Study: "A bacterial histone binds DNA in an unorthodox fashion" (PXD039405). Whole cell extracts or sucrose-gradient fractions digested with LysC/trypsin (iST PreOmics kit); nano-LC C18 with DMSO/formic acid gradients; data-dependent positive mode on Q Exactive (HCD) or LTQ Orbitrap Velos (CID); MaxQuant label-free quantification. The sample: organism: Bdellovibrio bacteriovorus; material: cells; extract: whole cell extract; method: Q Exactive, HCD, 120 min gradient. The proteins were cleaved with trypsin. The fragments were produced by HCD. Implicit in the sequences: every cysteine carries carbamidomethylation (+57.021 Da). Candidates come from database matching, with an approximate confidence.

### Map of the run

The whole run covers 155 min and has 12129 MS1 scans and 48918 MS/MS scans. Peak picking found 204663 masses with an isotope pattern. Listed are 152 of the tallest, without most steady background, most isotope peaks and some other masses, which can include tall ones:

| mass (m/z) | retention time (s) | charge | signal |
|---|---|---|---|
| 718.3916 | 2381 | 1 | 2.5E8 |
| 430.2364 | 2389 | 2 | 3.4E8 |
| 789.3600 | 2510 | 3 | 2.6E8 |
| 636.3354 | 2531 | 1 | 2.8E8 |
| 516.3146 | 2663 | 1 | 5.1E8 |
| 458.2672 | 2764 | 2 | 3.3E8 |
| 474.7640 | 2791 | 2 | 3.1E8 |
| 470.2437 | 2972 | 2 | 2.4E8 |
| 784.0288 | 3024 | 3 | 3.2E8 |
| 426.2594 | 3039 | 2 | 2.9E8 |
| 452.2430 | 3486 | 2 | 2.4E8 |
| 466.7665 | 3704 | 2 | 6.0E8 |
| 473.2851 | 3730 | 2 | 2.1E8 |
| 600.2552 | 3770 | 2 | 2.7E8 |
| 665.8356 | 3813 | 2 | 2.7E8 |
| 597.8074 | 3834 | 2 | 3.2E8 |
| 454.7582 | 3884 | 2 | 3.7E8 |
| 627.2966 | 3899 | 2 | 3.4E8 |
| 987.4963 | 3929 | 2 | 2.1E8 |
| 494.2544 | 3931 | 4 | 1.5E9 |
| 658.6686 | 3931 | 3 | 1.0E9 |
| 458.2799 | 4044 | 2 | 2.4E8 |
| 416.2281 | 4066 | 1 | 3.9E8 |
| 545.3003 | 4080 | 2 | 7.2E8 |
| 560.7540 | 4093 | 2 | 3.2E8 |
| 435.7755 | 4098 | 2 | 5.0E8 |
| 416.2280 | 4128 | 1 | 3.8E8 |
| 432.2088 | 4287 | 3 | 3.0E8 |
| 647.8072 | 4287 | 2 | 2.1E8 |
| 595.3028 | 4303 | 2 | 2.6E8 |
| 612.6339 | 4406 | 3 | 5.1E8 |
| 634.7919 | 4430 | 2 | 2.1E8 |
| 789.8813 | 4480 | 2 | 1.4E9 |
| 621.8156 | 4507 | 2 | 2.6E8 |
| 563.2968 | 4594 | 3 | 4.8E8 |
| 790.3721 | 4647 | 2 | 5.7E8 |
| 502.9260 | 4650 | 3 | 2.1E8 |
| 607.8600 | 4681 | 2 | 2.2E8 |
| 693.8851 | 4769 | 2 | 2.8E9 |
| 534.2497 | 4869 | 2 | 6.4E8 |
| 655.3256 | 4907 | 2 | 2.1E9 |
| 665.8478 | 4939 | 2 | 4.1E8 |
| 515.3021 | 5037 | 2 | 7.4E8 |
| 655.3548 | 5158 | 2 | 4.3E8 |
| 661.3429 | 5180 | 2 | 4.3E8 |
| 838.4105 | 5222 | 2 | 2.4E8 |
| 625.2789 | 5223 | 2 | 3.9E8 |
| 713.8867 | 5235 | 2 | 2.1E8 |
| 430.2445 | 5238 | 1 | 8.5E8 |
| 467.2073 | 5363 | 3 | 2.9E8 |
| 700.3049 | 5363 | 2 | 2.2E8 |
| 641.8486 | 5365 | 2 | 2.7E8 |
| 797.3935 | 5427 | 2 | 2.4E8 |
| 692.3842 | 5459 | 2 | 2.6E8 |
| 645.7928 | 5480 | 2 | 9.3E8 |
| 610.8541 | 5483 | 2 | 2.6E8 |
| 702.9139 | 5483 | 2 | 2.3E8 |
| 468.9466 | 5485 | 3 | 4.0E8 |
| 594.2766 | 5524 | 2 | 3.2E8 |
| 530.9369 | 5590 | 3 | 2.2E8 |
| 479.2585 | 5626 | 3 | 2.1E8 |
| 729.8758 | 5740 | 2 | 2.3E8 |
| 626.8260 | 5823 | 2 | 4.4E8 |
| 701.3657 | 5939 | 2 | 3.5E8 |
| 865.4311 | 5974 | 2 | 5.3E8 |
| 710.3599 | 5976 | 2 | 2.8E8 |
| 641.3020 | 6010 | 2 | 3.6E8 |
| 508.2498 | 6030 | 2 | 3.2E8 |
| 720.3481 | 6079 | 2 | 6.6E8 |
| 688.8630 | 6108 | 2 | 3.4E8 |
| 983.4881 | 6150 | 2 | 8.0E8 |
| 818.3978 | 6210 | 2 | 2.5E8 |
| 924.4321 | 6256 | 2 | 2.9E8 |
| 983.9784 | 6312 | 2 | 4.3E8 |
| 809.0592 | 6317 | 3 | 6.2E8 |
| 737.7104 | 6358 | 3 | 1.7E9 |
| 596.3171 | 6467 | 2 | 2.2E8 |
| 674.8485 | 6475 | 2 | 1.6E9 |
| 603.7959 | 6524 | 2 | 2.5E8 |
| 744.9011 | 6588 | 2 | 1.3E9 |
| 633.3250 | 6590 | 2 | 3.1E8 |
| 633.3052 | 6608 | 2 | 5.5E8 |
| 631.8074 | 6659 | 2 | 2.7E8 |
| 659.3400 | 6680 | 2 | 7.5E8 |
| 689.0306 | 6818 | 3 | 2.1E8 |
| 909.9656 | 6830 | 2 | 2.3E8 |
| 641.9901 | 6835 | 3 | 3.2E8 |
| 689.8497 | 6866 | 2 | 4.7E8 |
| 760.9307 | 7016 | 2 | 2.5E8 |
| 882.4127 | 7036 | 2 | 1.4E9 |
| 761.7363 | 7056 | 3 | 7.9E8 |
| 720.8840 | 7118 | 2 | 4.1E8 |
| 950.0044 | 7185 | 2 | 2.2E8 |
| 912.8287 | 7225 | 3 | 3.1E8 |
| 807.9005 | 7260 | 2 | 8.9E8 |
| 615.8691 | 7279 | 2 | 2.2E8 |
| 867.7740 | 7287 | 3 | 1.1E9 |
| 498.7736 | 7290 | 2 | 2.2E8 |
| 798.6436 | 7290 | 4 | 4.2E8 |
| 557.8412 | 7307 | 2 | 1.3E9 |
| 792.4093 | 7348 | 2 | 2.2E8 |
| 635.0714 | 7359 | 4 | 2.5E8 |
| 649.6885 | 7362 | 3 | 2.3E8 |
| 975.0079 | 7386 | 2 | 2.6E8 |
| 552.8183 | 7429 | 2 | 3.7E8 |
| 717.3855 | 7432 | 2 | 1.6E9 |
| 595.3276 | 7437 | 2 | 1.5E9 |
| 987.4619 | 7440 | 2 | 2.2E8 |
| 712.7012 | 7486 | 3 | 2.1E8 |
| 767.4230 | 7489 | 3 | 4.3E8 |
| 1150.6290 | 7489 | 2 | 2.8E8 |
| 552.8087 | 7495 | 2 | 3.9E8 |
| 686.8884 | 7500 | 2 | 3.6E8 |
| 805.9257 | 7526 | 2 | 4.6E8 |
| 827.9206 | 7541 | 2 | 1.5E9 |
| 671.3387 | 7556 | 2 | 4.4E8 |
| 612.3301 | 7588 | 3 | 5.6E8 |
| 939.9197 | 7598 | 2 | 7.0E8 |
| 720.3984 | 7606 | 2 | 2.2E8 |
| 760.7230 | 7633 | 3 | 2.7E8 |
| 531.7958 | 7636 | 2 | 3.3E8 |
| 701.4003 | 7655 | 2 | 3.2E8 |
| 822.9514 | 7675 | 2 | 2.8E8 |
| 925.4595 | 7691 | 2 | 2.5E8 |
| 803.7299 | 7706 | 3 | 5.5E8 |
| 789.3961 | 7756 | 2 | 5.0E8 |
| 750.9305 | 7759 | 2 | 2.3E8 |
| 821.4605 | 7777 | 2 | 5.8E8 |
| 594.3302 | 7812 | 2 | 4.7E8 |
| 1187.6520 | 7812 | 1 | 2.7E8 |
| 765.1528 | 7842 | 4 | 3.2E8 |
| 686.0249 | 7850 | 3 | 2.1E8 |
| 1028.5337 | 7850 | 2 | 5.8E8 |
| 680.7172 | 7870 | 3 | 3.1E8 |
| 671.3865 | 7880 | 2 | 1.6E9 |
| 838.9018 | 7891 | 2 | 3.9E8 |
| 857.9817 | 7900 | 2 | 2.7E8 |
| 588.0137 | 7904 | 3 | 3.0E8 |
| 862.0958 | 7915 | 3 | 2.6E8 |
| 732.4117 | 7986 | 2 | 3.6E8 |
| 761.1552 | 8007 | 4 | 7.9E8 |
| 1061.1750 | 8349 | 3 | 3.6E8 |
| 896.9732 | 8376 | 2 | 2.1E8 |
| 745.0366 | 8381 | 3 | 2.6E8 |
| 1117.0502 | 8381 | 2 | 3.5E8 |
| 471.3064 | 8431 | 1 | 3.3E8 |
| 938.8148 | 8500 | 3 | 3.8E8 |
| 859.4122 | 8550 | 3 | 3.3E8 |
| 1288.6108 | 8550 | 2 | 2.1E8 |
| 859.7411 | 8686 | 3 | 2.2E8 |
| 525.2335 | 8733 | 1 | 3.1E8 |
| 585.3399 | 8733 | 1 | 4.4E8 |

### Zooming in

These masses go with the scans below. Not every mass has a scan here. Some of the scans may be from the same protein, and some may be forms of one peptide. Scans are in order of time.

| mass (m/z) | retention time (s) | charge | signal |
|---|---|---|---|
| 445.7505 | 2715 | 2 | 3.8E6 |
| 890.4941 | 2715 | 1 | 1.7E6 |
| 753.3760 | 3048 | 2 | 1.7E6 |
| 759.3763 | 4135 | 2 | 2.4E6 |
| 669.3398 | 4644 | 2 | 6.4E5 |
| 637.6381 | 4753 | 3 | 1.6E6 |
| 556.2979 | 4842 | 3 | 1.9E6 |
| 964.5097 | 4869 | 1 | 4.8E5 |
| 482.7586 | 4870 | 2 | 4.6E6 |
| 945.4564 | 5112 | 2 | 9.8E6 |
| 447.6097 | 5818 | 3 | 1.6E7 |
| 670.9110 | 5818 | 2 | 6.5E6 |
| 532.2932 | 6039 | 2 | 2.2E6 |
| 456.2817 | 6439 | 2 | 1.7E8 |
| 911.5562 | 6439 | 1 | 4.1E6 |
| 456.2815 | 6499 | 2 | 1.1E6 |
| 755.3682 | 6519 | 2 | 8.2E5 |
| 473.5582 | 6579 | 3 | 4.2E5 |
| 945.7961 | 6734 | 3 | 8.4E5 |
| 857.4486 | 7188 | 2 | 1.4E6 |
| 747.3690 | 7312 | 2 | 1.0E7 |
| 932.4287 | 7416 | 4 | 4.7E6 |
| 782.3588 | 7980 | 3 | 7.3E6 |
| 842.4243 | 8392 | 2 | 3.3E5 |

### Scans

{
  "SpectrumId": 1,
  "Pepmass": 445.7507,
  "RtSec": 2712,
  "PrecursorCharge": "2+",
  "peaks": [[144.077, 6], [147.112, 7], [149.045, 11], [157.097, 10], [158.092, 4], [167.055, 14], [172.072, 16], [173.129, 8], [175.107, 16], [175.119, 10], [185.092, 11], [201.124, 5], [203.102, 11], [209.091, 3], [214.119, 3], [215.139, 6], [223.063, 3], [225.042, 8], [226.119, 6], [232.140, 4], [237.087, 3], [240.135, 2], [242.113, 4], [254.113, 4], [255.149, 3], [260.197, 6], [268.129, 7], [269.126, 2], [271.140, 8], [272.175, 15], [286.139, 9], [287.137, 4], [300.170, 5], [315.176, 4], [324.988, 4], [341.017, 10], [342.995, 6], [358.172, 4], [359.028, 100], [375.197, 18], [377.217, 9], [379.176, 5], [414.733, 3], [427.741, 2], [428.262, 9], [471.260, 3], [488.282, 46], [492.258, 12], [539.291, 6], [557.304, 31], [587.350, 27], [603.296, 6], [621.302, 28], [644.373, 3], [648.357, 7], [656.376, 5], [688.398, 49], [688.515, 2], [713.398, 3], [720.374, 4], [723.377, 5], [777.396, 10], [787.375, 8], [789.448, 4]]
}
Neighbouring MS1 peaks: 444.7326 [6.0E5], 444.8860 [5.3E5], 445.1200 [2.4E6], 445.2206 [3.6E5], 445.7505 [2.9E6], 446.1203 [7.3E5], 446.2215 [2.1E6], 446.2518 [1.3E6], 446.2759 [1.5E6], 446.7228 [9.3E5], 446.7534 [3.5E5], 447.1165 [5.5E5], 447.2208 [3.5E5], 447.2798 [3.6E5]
Match: TTTVIAER
Confidence: 0.99
Source protein: Enoyl-CoA hydratase/isomerase family protein (Bd3579, Q6MHG6)
Peak annotations:
* 688.398 = y6
* 488.282 = y4
* 587.350 = b6
* 375.197 = y3
* 175.107 = a2
* 203.102 = b2
* 185.092 = b2-H2O
* 175.119 = y1
* 286.139 = b3-H2O
* 358.172 = y3-NH3
* 287.137 = y2-NH3
* 789.448 = y7
* 158.092 = y1-NH3
* 471.260 = y4-NH3

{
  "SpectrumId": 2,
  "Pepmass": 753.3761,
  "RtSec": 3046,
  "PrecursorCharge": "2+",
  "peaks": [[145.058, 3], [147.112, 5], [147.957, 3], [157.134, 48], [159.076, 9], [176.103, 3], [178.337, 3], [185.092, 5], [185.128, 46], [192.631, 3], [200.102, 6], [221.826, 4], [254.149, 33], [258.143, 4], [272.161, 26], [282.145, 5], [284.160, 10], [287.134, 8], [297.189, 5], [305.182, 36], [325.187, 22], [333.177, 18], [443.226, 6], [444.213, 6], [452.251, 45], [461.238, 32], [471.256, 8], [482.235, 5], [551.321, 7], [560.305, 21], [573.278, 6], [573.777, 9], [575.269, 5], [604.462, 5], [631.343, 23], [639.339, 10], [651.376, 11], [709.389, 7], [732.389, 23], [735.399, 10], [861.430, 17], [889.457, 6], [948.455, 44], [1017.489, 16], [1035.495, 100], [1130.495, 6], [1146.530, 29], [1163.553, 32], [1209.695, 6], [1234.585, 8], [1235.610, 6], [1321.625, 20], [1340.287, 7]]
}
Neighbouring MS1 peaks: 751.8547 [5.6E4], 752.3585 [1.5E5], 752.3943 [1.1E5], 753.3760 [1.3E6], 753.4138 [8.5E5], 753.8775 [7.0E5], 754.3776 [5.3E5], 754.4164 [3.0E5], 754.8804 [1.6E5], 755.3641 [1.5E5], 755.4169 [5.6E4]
Match: IASTETGNLTENQK
Confidence: 0.55
Source protein: Methyl-accepting chemotaxis protein signaling domain protein (LMANV2_670039, A0AAQ1P2W1, Leptospira interrogans), if the peptide is right
Peak annotations:
* 157.134 = a2
* 185.128 = b2
* 254.149 = b3-H2O
* 272.161 = b3
* 732.389 = y6
* 1321.625 = y12
* 1234.585 = y11
* 443.226 = y8-H2O²⁺
* 147.112 = y1
* 258.143 = y2-NH3

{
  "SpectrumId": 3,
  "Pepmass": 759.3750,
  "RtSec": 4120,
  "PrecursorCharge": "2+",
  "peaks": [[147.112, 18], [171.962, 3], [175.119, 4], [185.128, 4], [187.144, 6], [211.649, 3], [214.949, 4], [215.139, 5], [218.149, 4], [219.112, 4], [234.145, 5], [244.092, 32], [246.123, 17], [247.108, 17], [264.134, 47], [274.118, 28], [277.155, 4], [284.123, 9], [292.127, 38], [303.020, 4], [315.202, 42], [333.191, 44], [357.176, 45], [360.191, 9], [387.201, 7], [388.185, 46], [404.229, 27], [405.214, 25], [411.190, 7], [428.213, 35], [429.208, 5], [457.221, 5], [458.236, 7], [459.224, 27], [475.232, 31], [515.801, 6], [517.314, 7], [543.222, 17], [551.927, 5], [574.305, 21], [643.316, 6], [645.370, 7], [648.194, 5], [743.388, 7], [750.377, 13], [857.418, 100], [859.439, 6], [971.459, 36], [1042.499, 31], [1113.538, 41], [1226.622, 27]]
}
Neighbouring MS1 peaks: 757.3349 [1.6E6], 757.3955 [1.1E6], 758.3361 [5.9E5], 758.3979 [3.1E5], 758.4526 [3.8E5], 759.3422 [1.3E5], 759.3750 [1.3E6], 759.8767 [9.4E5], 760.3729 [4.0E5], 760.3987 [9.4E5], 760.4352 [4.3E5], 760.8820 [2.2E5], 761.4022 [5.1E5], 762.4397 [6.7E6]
Match: QYIAANPGEVCPAK
Confidence: 0.99
Source protein: Alkyl hydroperoxide reductase C (ahpC, Q6MK92)
Peak annotations:
* 857.418 = y8
* 264.134 = a2
* 388.185 = b3-NH3
* 315.202 = y3
* 1113.538 = y11
* 292.127 = b2
* 971.459 = y9
* 475.232 = y4
* 1042.499 = y10
* 274.118 = b2-H2O
* 1226.622 = y12
* 459.224 = b4-NH3
* 405.214 = b3
* 574.305 = y5
* 147.112 = y1
* 543.222 = int(PGEVC)
* 750.377 = precursor-H2O²⁺
* 284.123 = int(PGE)
* 458.236 = b4-H2O
* 387.201 = b3-H2O
* 643.316 = b6-H2O
* 429.208 = y8²⁺
* 457.221 = y4-H2O
* 185.128 = int(IA)
* 277.155 = int(YI)
* 218.149 = y2

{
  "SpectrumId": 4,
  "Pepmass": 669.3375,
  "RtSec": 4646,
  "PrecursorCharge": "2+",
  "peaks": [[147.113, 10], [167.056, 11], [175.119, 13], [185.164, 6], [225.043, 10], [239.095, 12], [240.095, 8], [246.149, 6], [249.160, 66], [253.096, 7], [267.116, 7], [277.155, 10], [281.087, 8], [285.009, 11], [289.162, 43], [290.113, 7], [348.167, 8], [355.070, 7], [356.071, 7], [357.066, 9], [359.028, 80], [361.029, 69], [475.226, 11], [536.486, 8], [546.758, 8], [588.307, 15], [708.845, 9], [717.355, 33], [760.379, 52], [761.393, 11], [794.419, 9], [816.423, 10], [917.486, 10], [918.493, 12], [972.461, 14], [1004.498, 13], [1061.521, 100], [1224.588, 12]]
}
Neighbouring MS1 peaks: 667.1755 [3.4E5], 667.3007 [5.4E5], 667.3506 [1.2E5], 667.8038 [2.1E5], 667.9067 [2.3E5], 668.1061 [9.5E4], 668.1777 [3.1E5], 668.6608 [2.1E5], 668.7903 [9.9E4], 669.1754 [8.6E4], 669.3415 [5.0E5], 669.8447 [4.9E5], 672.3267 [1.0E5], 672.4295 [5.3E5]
Match: LYGSTVELADNR
Confidence: 0.99
Source protein: Putative pseudouridine synthase (rluA, Q6MN39)
Peak annotations:
* 1061.521 = y10
* 249.160 = a2
* 289.162 = y2
* 717.355 = y6
* 588.307 = y5
* 1004.498 = y9
* 175.119 = y1
* 1224.588 = y11
* 475.226 = y4
* 277.155 = b2
* 816.423 = y7

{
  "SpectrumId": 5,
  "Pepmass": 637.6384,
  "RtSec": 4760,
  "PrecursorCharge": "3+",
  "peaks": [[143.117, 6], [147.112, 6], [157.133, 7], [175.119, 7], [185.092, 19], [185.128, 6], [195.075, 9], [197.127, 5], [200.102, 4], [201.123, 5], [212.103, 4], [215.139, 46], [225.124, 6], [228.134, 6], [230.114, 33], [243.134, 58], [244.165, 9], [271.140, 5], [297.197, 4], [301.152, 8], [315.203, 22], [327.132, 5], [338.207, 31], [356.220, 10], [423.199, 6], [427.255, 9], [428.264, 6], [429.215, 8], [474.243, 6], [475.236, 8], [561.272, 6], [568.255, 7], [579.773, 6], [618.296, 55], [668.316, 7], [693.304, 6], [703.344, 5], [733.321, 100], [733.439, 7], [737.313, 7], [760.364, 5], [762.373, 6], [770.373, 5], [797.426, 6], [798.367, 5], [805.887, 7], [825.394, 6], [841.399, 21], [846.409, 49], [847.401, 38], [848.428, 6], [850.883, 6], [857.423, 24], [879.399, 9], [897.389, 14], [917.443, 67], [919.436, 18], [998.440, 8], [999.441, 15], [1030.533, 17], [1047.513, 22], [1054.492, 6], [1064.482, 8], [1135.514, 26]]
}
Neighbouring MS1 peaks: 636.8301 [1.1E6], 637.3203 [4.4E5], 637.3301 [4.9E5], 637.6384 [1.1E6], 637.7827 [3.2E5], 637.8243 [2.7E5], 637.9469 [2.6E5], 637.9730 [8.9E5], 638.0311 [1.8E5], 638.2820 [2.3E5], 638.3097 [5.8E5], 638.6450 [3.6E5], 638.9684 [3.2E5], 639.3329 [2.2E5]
Match: no reliable match

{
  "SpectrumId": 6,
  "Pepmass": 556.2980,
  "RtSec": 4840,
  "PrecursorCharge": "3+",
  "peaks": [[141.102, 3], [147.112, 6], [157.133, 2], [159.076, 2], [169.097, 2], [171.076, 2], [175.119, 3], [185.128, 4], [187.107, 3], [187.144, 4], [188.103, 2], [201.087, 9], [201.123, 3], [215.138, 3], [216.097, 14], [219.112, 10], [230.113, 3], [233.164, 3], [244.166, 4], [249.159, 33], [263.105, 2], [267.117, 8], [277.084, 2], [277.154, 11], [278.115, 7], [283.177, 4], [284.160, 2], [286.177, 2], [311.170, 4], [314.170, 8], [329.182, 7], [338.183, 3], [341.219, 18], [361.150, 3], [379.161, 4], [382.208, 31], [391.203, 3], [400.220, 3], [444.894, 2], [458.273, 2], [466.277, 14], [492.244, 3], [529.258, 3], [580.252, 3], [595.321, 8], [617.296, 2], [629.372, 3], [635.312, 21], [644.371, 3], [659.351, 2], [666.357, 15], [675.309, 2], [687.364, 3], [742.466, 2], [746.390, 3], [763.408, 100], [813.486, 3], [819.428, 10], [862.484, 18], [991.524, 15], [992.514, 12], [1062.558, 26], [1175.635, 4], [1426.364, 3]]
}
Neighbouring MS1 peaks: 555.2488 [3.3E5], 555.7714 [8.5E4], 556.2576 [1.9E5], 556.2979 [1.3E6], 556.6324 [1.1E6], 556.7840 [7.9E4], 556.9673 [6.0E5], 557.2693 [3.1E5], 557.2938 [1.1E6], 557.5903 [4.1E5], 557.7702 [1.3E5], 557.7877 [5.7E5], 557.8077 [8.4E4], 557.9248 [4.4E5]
Match: IYNTLAEVPAEYRK
Confidence: 0.99
Source protein: CoA-binding domain-containing protein (Bd3659, Q6MH94)
Peak annotations:
* 763.408 = y6
* 249.159 = a2
* 382.208 = y6²⁺
* 1062.558 = y9
* 862.484 = y7
* 666.357 = y5
* 991.524 = y8
* 216.097 = int(NT)
* 466.277 = y3
* 277.154 = b2
* 201.087 = int(AE)
* 595.321 = y4
* 314.170 = int(LAE)
* 329.182 = int(NTL)
* 278.115 = int(YN)
* 147.112 = y1
* 187.144 = int(TL-CO)
* 311.170 = int(NTL-H2O)
* 379.161 = int(YNT)
* 1175.635 = y10
* 185.128 = int(LA)
* 746.390 = y6-NH3
* 687.364 = y12-NH3²⁺
* 492.244 = b4
* 361.150 = int(YNT-H2O)
* 400.220 = int(NTLA)
* 391.203 = b3
* 141.102 = int(PA-CO)
* 215.138 = int(TL)
* 188.103 = int(NT-CO)
* 157.133 = int(LA-CO)
* 169.097 = int(PA)
* 286.177 = int(TLA)

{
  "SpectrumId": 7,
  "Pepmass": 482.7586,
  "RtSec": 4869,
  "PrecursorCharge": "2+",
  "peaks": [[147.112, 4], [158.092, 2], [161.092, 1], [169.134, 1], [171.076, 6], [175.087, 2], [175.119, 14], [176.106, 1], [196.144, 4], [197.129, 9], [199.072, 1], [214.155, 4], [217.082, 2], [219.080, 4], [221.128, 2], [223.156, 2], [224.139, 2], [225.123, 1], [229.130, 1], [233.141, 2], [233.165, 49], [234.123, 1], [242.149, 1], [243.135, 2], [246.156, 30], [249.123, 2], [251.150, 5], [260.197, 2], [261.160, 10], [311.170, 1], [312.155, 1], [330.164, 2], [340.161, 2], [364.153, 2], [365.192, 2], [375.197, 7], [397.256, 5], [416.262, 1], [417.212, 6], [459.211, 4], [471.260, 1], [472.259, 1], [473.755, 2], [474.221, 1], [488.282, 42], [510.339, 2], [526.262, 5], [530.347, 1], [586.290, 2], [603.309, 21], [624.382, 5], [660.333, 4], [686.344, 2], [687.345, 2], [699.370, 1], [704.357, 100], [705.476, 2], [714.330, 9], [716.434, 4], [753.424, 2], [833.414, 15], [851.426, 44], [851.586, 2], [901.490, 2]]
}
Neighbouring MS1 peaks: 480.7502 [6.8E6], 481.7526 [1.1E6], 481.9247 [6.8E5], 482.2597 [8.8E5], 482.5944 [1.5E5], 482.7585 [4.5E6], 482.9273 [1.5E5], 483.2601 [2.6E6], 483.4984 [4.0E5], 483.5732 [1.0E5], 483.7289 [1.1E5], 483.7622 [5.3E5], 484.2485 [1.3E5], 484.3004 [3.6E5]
Match: IFTDLEAR
Confidence: 0.99
Source protein: Enoyl-CoA hydratase/isomerase family protein (Bd3579, Q6MHG6)
Peak annotations:
* 704.357 = y6
* 233.165 = a2
* 851.426 = y7
* 488.282 = y4
* 246.156 = y2
* 603.309 = y5
* 833.414 = y7-H2O
* 175.119 = y1
* 261.160 = b2
* 375.197 = y3
* 417.212 = y7-H2O²⁺
* 459.211 = int(TDLE)
* 243.135 = int(LE)
* 217.082 = int(TD)
* 158.092 = y1-NH3
* 330.164 = int(TDL)
* 249.123 = int(FT)
* 473.755 = precursor-H2O²⁺
* 686.344 = y6-H2O
* 364.153 = int(FTD)
* 221.128 = int(FT-CO)
* 199.072 = int(TD-H2O)
* 229.130 = y2-NH3
* 225.123 = int(LE-H2O)
* 312.155 = int(TDL-H2O)
* 471.260 = y4-NH3
Another precursor seems to contribute: QISTNFENIHLK, 3+, precursor 481.92. Ions: y1 147.112, b2 242.149, y2 260.197, y3 397.256, y4 510.339, y5 624.382, y6 753.424

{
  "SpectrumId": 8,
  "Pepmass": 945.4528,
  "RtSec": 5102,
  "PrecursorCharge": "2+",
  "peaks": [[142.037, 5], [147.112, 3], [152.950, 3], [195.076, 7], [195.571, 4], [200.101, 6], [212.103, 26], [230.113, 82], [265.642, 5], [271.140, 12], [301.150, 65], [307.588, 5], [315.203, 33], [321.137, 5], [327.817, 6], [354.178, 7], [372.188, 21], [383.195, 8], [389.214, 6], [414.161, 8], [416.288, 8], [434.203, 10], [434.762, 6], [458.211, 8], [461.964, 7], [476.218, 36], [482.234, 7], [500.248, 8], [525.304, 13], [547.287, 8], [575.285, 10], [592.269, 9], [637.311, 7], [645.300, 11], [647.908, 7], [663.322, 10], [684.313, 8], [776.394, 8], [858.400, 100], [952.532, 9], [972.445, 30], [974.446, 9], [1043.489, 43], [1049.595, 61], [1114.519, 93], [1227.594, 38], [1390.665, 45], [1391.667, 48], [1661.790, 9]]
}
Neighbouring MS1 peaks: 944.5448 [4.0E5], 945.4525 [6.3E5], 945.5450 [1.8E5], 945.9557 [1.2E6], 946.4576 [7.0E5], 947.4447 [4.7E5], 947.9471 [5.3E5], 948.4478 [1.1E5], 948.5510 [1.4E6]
Match: not identified

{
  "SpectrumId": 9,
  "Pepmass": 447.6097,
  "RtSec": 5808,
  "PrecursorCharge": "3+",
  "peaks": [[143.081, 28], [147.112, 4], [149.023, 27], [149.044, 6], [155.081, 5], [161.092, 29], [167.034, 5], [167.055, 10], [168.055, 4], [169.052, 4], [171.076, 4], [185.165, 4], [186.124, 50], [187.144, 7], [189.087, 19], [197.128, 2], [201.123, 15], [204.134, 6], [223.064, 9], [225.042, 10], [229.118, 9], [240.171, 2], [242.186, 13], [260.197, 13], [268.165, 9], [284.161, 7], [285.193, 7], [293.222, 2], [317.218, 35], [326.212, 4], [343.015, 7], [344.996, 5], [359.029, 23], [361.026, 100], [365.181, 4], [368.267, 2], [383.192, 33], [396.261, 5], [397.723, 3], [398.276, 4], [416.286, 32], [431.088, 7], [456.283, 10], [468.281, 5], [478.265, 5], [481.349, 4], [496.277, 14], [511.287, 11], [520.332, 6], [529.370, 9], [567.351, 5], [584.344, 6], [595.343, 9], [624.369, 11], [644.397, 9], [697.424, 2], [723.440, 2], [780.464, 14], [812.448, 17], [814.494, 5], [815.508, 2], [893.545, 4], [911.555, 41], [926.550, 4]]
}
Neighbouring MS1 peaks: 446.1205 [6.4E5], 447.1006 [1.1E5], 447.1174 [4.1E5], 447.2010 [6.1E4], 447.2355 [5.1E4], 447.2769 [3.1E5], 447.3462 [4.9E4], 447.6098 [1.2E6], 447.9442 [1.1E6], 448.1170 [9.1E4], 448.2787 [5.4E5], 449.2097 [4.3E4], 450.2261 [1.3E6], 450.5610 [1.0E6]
Match: STLKPGLDLVGKI
Confidence: 0.99
Source protein: Alkyl hydroperoxide reductase C (ahpC, Q6MK92)
Peak annotations:
* 911.555 = y9
* 317.218 = y3
* 383.192 = int(PGLD)
* 416.286 = y4
* 161.092 = a2
* 189.087 = b2
* 812.448 = b8
* 496.277 = int(PGLDL)
* 260.197 = y2
* 242.186 = y2-H2O
* 456.283 = y9²⁺
* 644.397 = y6
* 529.370 = y5
* 595.343 = int(PGLDLV)
* 268.165 = int(PGL)
* 285.193 = int(VGK)
* 284.161 = b3-H2O
* 520.332 = y10²⁺
* 584.344 = b6
* 396.261 = int(LKPG)
* 398.276 = y4-H2O
* 893.545 = y9-H2O
* 171.076 = b2-H2O
* 397.723 = b8-H2O²⁺
* 697.424 = b7

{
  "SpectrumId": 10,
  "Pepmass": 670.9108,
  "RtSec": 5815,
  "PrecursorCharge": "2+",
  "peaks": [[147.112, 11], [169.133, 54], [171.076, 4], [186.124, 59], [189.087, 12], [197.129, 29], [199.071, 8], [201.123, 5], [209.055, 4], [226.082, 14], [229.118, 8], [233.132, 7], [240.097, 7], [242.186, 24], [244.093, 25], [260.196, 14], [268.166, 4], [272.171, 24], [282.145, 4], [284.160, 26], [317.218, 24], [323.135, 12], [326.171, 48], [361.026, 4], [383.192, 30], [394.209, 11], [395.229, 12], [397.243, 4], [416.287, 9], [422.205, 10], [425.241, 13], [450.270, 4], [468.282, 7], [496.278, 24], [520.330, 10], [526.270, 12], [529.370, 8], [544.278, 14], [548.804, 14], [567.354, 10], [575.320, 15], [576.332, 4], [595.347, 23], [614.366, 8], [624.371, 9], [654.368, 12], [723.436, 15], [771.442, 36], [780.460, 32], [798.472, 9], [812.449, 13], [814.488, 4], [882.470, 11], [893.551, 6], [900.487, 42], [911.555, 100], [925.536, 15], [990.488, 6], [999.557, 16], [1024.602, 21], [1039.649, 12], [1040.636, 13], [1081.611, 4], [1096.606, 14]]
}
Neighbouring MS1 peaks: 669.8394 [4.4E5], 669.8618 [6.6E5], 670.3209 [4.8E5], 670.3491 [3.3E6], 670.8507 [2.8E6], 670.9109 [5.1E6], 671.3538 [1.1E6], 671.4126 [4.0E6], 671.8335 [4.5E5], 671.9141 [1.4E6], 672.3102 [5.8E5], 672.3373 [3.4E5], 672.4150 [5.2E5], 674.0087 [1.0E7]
The same neutral mass as scan 9, in a different charge state and at about the same time. The peaks in common include that scan's b2, b8, y2, y3, y4, y5, y9 and y10²⁺.
Match: STLKPGLDLVGKI
Confidence: 0.99
Source protein: Alkyl hydroperoxide reductase C (ahpC, Q6MK92)
Peak annotations:
* 911.555 = y9
* 383.192 = int(PGLD)
* 284.160 = b3-H2O
* 242.186 = y2-H2O
* 317.218 = y3
* 496.278 = int(PGLDL)
* 595.347 = int(PGLDLV)
* 1024.602 = b10
* 925.536 = b9
* 260.196 = y2
* 812.449 = b8
* 1039.649 = y10
* 189.087 = b2
* 520.330 = y10²⁺
* 416.287 = y4
* 529.370 = y5
* 893.551 = y9-H2O
* 268.166 = int(PGL)
* 171.076 = b2-H2O
Another precursor seems to contribute: ENPVEVPPSLMK, 2+, precursor 670.35. Ions: y1 147.112, b2 244.093, y5 575.320, y7 771.442, y8 900.487, y9 999.557, y10 1096.606

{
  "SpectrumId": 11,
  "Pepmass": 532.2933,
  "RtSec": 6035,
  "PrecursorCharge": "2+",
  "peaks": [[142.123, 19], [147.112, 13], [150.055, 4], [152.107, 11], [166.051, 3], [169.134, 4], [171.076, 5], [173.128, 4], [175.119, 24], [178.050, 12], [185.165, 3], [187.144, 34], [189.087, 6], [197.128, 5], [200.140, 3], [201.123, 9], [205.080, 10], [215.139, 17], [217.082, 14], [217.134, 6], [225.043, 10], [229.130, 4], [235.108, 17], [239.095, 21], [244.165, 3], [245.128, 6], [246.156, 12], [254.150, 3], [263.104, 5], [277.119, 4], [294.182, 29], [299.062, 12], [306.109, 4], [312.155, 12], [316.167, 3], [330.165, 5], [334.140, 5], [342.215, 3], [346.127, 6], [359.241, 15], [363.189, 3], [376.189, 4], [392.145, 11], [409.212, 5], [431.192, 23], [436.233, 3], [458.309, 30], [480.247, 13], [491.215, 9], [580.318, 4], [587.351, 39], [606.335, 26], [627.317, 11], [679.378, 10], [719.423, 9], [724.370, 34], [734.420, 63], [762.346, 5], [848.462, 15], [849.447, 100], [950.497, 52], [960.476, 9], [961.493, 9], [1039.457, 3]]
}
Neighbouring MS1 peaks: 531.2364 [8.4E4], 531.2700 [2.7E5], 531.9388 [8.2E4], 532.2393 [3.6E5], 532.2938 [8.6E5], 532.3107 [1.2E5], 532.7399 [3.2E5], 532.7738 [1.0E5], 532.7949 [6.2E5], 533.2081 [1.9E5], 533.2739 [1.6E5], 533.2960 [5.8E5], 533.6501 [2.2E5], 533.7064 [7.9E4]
Match: LTDFEVLAR
Confidence: 0.99
Source protein: Uncharacterized protein (Bd2766, Q6MJK9)
Peak annotations:
* 849.447 = y7
* 734.420 = y6
* 950.497 = y8
* 587.351 = y5
* 187.144 = a2
* 458.309 = y4
* 294.182 = y5²⁺
* 175.119 = y1
* 235.108 = int(DF-CO)
* 215.139 = b2
* 359.241 = y3
* 217.082 = int(TD)
* 312.155 = b3-H2O
* 246.156 = y2
* 392.145 = int(DFE)
* 491.215 = int(DFEV)
* 189.087 = int(TD-CO)
* 197.128 = b2-H2O
* 330.165 = b3
* 263.104 = int(DF)
* 277.119 = int(FE)
* 376.189 = int(FEV)
* 229.130 = y2-NH3
* 342.215 = y3-NH3

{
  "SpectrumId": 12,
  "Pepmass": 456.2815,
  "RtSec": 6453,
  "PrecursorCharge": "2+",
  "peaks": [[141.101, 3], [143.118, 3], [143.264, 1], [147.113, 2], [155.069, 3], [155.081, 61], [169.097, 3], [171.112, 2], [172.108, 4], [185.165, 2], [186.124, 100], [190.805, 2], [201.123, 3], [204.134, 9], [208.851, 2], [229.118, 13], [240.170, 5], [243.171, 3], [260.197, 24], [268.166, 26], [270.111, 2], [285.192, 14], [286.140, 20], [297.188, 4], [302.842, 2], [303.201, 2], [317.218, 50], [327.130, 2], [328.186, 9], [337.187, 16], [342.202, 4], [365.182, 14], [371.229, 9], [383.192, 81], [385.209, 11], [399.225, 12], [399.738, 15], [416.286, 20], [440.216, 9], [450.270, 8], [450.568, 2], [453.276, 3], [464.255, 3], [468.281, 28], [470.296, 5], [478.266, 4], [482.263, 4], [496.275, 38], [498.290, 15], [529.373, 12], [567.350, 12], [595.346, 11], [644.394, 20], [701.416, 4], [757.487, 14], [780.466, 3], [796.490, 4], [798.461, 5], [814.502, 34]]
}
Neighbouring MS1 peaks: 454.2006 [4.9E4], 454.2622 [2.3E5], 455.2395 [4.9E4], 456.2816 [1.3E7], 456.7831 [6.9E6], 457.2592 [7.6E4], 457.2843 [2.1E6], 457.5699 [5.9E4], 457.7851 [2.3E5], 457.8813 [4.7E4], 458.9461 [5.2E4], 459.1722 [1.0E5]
Relative to scan 10, the neutral mass is about 429.26 Da lighter. The peaks in common include that scan's y2, y3, y4 and y5. Shifted by that mass: scan 10's b8 to 383.192 (b4 here), b9 to 496.275 (b5 here), b10 to 595.346 (b6 here).
Match: PGLDLVGKI
Confidence: 0.99
Source protein: Alkyl hydroperoxide reductase C (ahpC, Q6MK92)
Peak annotations:
* 186.124 = int(GK)
* 383.192 = b4
* 155.081 = b2
* 317.218 = y3
* 496.275 = b5
* 814.502 = y8
* 468.281 = a5
* 268.166 = b3
* 260.197 = y2
* 416.286 = y4
* 644.394 = y6
* 286.140 = int(GLD)
* 365.182 = b4-H2O
* 757.487 = y7
* 285.192 = int(VGK)
* 229.118 = int(LD)
* 567.350 = a6
* 399.225 = int(GLDL)
* 529.373 = y5
* 595.346 = b6
* 385.209 = int(DLVG)
* 328.186 = int(DLV)
* 240.170 = a3
* 796.490 = y8-H2O
* 478.266 = b5-H2O
* 342.202 = int(LDL)
* 201.123 = int(LD-CO)
* 780.466 = b8
* 243.171 = y2-NH3
* 143.118 = int(GL-CO)
* 171.112 = int(GL)

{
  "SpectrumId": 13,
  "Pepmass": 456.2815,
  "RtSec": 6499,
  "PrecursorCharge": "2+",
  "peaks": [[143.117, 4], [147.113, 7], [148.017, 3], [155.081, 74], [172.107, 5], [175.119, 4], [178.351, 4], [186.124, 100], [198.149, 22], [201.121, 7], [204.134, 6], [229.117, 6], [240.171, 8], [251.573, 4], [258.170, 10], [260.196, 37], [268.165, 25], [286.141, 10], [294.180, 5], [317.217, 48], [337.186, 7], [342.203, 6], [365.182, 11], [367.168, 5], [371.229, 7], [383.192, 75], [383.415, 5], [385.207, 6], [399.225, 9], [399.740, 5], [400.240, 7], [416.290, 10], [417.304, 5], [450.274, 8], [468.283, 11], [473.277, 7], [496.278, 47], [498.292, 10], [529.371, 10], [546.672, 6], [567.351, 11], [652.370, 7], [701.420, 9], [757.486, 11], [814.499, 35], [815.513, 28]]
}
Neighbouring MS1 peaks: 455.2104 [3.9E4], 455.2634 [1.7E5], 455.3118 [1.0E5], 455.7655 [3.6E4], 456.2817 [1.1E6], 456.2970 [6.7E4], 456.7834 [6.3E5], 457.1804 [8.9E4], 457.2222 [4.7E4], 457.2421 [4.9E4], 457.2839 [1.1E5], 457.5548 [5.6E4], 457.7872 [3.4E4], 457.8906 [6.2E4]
The same precursor as scan 12. Shared peaks include scan 12's b4, b5, y2, y3, y4, y5, y7 and y8.
Match: PGLDLVGKI
Confidence: 0.99
Source protein: Alkyl hydroperoxide reductase C (ahpC, Q6MK92)
Peak annotations:
* 186.124 = int(GK)
* 383.192 = b4
* 155.081 = b2
* 317.217 = y3
* 496.278 = b5
* 260.196 = y2
* 814.499 = y8
* 268.165 = b3
* 757.486 = y7
* 468.283 = a5
* 365.182 = b4-H2O
* 286.141 = int(GLD)
* 416.290 = y4
* 529.371 = y5
* 399.225 = int(GLDL)
* 240.171 = a3
* 201.121 = int(LD-CO)
* 652.370 = b7
* 342.203 = int(LDL)
* 229.117 = int(LD)
* 385.207 = int(DLVG)

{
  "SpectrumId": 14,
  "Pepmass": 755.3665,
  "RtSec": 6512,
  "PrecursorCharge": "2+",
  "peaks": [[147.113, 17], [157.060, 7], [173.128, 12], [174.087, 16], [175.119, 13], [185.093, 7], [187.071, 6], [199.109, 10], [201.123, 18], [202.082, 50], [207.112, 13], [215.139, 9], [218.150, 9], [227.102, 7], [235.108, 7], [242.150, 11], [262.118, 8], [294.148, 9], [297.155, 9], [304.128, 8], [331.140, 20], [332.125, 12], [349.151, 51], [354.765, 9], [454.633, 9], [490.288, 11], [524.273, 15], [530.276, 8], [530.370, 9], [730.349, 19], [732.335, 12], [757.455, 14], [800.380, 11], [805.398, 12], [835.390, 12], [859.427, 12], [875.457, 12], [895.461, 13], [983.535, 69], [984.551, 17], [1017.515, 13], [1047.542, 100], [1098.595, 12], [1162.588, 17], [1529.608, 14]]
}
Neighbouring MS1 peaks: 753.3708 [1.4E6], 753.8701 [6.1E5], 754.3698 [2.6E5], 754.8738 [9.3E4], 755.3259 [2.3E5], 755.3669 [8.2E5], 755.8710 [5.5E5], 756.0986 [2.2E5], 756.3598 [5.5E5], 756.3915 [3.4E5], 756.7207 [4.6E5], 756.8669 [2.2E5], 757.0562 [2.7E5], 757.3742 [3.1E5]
Match: NSFNPEM(+15.99)IAELTK
Confidence: 0.90
Source protein: Enoyl-CoA hydratase/isomerase family protein (Bd3579, Q6MHG6)
Peak annotations:
* 1047.542 = y9
* 983.535 = y9-CH4SO
* 349.151 = b3
* 202.082 = b2
* 331.140 = b3-H2O
* 147.113 = y1
* 174.087 = a2
* 524.273 = y9²⁺
* 332.125 = b3-NH3
* 490.288 = y4

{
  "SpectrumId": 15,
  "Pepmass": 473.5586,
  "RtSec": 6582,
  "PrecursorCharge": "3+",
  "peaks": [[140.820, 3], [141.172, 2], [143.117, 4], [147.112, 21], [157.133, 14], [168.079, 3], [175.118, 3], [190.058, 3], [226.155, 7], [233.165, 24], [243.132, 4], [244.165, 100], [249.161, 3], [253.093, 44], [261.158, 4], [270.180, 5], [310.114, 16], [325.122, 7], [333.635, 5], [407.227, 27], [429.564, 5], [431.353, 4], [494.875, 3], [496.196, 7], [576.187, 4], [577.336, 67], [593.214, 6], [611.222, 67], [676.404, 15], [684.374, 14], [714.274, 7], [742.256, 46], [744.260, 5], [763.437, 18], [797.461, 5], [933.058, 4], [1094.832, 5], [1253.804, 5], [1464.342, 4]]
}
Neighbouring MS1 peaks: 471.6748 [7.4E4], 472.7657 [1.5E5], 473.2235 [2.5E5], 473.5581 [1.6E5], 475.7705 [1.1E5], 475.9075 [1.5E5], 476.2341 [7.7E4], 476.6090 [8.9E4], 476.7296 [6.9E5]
Match: DHGWDMVGLYPK via the M+1 peak
Confidence: 0.99
Source protein: CoA-binding domain-containing protein (Bd3659, Q6MH94)
Peak annotations:
* 244.165 = y2
* 577.336 = y5
* 611.222 = b5
* 742.256 = b6
* 253.093 = b2
* 407.227 = y3
* 147.112 = y1
* 310.114 = b3
* 676.404 = y6
* 226.155 = y2-H2O
* 496.196 = b4
* 593.214 = b5-H2O
* 270.180 = int(VGL)

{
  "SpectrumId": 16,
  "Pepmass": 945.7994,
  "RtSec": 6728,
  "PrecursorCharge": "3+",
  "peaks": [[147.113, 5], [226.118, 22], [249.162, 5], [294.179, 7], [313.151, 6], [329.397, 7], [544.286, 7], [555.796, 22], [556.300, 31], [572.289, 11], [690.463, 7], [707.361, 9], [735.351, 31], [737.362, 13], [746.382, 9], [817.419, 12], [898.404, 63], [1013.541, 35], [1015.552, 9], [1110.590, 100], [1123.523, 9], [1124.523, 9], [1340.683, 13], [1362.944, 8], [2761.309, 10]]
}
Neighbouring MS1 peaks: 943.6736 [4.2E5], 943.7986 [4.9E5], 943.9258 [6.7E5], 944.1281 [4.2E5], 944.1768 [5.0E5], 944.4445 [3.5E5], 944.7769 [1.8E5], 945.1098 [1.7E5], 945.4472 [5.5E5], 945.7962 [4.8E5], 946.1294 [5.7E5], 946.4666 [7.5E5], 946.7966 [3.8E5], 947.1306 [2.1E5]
Match: SVTHFYYPQSTQATNPPVAWADLNK
Confidence: 0.90
Source protein: Uncharacterized protein (Bd2766, Q6MJK9)
Peak annotations:
* 1110.590 = y10
* 898.404 = b7
* 1013.541 = y9
* 735.351 = b6
* 226.118 = int(PQ)
* 555.796 = y10²⁺
* 817.419 = y7
* 572.289 = b5
* 1124.523 = b9 M+1
* 1123.523 = b9
* 746.382 = y6
* 544.286 = a5
* 294.179 = int(PPV)
* 313.151 = int(PQS)
* 147.113 = y1

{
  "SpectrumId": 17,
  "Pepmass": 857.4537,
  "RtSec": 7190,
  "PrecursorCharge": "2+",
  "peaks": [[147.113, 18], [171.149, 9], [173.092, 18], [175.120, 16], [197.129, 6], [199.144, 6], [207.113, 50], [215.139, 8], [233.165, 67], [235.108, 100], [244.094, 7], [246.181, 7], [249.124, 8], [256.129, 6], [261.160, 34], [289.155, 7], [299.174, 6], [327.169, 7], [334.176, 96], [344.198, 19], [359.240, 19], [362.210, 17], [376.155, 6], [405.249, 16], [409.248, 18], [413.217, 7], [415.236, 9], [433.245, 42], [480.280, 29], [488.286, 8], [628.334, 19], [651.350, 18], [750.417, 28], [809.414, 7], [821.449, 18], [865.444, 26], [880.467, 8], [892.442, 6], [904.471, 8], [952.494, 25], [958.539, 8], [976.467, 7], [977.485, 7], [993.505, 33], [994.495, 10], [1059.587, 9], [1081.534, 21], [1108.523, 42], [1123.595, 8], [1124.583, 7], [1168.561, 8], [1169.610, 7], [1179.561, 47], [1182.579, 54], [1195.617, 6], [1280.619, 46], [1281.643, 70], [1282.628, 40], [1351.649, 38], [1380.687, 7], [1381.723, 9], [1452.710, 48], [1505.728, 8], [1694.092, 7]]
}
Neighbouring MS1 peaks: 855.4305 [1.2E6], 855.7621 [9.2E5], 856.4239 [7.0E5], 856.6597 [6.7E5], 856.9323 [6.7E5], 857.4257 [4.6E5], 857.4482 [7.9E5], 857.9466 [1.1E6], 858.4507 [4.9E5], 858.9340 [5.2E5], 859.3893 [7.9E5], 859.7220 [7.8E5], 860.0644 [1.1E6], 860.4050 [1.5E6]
Match: SFVVVTEMNQVAYVK
Confidence: 0.90
Source protein: Enoyl-CoA hydratase/isomerase family protein (Bd3579, Q6MHG6)
Peak annotations:
* 235.108 = b2
* 334.176 = b3
* 1281.643 = y11
* 1182.579 = y10
* 207.113 = a2
* 433.245 = b4
* 480.280 = y4
* 952.494 = y8
* 1081.534 = y9
* 409.248 = y3
* 147.113 = y1
* 821.449 = y7
* 405.249 = a4
* 415.236 = b4-H2O
* 171.149 = int(VV-CO)
* 413.217 = int(NQVA)
* 246.181 = y2
* 199.144 = int(VV)
Another precursor seems to contribute: FLTATADQDVYEALR, 2+, precursor 856.93. Ions: y1 175.120, b2 261.160, y3 359.240, b3 362.210, y4 488.286, y5 651.350, y6 750.417, y7 865.444, y8 993.505, y9 1108.523, y10 1179.561, y11 1280.619, y12 1351.649

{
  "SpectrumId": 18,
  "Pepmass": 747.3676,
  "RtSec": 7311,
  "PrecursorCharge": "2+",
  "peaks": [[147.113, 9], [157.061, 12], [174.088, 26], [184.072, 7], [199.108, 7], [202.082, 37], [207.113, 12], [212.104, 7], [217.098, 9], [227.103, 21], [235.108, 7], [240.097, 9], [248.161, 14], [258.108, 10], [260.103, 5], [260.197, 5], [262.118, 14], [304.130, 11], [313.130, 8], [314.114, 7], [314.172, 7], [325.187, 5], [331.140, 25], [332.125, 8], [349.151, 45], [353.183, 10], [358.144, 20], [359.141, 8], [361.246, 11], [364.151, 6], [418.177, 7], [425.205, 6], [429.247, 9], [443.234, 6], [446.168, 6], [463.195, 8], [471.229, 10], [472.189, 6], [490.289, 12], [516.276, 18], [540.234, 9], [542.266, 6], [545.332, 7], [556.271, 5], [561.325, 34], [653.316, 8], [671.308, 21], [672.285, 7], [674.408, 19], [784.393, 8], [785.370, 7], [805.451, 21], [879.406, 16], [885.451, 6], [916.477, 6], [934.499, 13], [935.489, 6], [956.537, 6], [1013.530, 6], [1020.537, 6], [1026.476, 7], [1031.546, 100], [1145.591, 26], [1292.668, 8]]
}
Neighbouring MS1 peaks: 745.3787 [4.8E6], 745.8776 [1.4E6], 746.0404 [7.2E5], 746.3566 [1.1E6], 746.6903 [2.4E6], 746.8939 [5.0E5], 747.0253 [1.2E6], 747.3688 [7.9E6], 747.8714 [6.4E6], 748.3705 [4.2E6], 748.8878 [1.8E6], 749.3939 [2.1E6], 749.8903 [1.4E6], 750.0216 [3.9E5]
Compared with scan 14, the neutral mass is about 16.00 Da lighter. Recurring here: that scan's b2, b3, y1 and y4. Moved by the same mass, divided by the ion's charge: that scan's y9 to 1031.546, y9²⁺ to 516.276.
Match: NSFNPEMIAELTK
Confidence: 0.99
Source protein: Enoyl-CoA hydratase/isomerase family protein (Bd3579, Q6MHG6)
Peak annotations:
* 1031.546 = y9
* 349.151 = b3
* 202.082 = b2
* 561.325 = y5
* 1145.591 = y10
* 174.088 = a2
* 331.140 = b3-H2O
* 805.451 = y7
* 227.103 = int(PE)
* 671.308 = int(PEMIAE)
* 358.144 = int(PEM)
* 674.408 = y6
* 516.276 = y9²⁺
* 248.161 = y2
* 262.118 = int(FN)
* 934.499 = y8
* 207.113 = int(SF-CO)
* 490.289 = y4
* 361.246 = y3
* 471.229 = int(PEMI)
* 217.098 = int(SF-H2O)
* 147.113 = y1
* 332.125 = b3-NH3
* 463.195 = b4
* 1292.668 = y11
* 184.072 = b2-H2O
* 314.172 = int(IAE)
* 212.104 = int(NP)
* 199.108 = int(PE-CO)
* 235.108 = int(SF)
* 1013.530 = y9-H2O
* 472.189 = int(NPEM)
* 542.266 = int(PEMIA)
* 916.477 = y8-H2O
* 446.168 = b4-NH3

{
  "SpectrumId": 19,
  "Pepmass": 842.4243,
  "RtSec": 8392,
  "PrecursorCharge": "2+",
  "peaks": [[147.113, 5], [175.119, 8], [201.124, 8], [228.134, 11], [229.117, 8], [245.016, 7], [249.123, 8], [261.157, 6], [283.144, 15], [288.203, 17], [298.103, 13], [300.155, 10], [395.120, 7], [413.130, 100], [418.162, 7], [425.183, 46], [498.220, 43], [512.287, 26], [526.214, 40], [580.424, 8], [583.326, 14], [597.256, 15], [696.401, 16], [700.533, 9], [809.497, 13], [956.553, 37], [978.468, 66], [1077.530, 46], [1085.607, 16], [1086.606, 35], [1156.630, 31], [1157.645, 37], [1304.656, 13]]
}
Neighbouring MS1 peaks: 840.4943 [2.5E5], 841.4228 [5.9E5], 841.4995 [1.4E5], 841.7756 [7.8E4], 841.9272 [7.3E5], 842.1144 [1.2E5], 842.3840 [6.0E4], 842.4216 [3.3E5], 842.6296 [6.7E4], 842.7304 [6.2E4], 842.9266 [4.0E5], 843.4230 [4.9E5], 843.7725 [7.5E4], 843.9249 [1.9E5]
Match: unknown

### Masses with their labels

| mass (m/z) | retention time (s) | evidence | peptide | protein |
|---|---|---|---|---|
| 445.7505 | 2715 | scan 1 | TTTVIAER | Enoyl-CoA hydratase/isomerase family protein (Q6MHG6) |
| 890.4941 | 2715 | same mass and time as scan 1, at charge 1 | TTTVIAER | Enoyl-CoA hydratase/isomerase family protein (Q6MHG6) |
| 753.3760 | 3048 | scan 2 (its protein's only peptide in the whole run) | IASTETGNLTENQK (uncertain) | Methyl-accepting chemotaxis protein signaling domain protein (A0AAQ1P2W1), if the peptide is right (rests on one peptide) |
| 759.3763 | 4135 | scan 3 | QYIAANPGEVCPAK | ahpC |
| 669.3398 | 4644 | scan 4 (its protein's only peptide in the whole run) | LYGSTVELADNR | rluA (rests on one peptide) |
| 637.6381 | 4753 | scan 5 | not assigned | - |
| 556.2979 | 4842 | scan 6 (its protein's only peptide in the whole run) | IYNTLAEVPAEYRK | CoA-binding domain-containing protein (Q6MH94) (rests on one peptide) |
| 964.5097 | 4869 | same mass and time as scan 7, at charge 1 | IFTDLEAR | Enoyl-CoA hydratase/isomerase family protein (Q6MHG6) |
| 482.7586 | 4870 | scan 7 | IFTDLEAR | Enoyl-CoA hydratase/isomerase family protein (Q6MHG6) |
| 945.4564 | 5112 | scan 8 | not assigned | - |
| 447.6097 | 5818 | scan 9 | STLKPGLDLVGKI | ahpC |
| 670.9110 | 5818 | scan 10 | STLKPGLDLVGKI | ahpC |
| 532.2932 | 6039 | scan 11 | LTDFEVLAR | Uncharacterized protein (Q6MJK9) |
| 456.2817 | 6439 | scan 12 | PGLDLVGKI | ahpC |
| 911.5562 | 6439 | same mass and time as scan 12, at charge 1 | PGLDLVGKI | ahpC |
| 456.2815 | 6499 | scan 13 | PGLDLVGKI | ahpC |
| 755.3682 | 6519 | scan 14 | NSFNPEM(+15.99)IAELTK | Enoyl-CoA hydratase/isomerase family protein (Q6MHG6) |
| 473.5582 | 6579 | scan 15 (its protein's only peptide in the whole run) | DHGWDMVGLYPK via the M+1 peak | CoA-binding domain-containing protein (Q6MH94) (rests on one peptide) |
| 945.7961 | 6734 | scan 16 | SVTHFYYPQSTQATNPPVAWADLNK | Uncharacterized protein (Q6MJK9) |
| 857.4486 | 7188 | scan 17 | SFVVVTEMNQVAYVK | Enoyl-CoA hydratase/isomerase family protein (Q6MHG6) |
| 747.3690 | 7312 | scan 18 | NSFNPEMIAELTK | Enoyl-CoA hydratase/isomerase family protein (Q6MHG6) |
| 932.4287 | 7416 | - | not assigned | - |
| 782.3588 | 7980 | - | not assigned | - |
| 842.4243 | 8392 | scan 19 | not assigned | - |

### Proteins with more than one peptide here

- Scans 1, 7, 14, 17 and 18: 4 peptides of Enoyl-CoA hydratase/isomerase family protein (Bd3579, Q6MHG6). These scans cover residues 2-16, 24-44 and 228-235 of its 259 residues.
- Scans 3, 9, 10, 12 and 13: 3 peptides of Alkyl hydroperoxide reductase C (ahpC, Q6MK92). These scans cover residues 157-170 and 176-188 of its 188 residues.
- Scans 6 and 15: 2 peptides of CoA-binding domain-containing protein (Bd3659, Q6MH94). These scans cover residues 40-51 and 60-73 of its 136 residues.
- Scans 11 and 16: 2 peptides of Uncharacterized protein (Bd2766, Q6MJK9). These scans cover residues 65-73 and 182-206 of its 234 residues.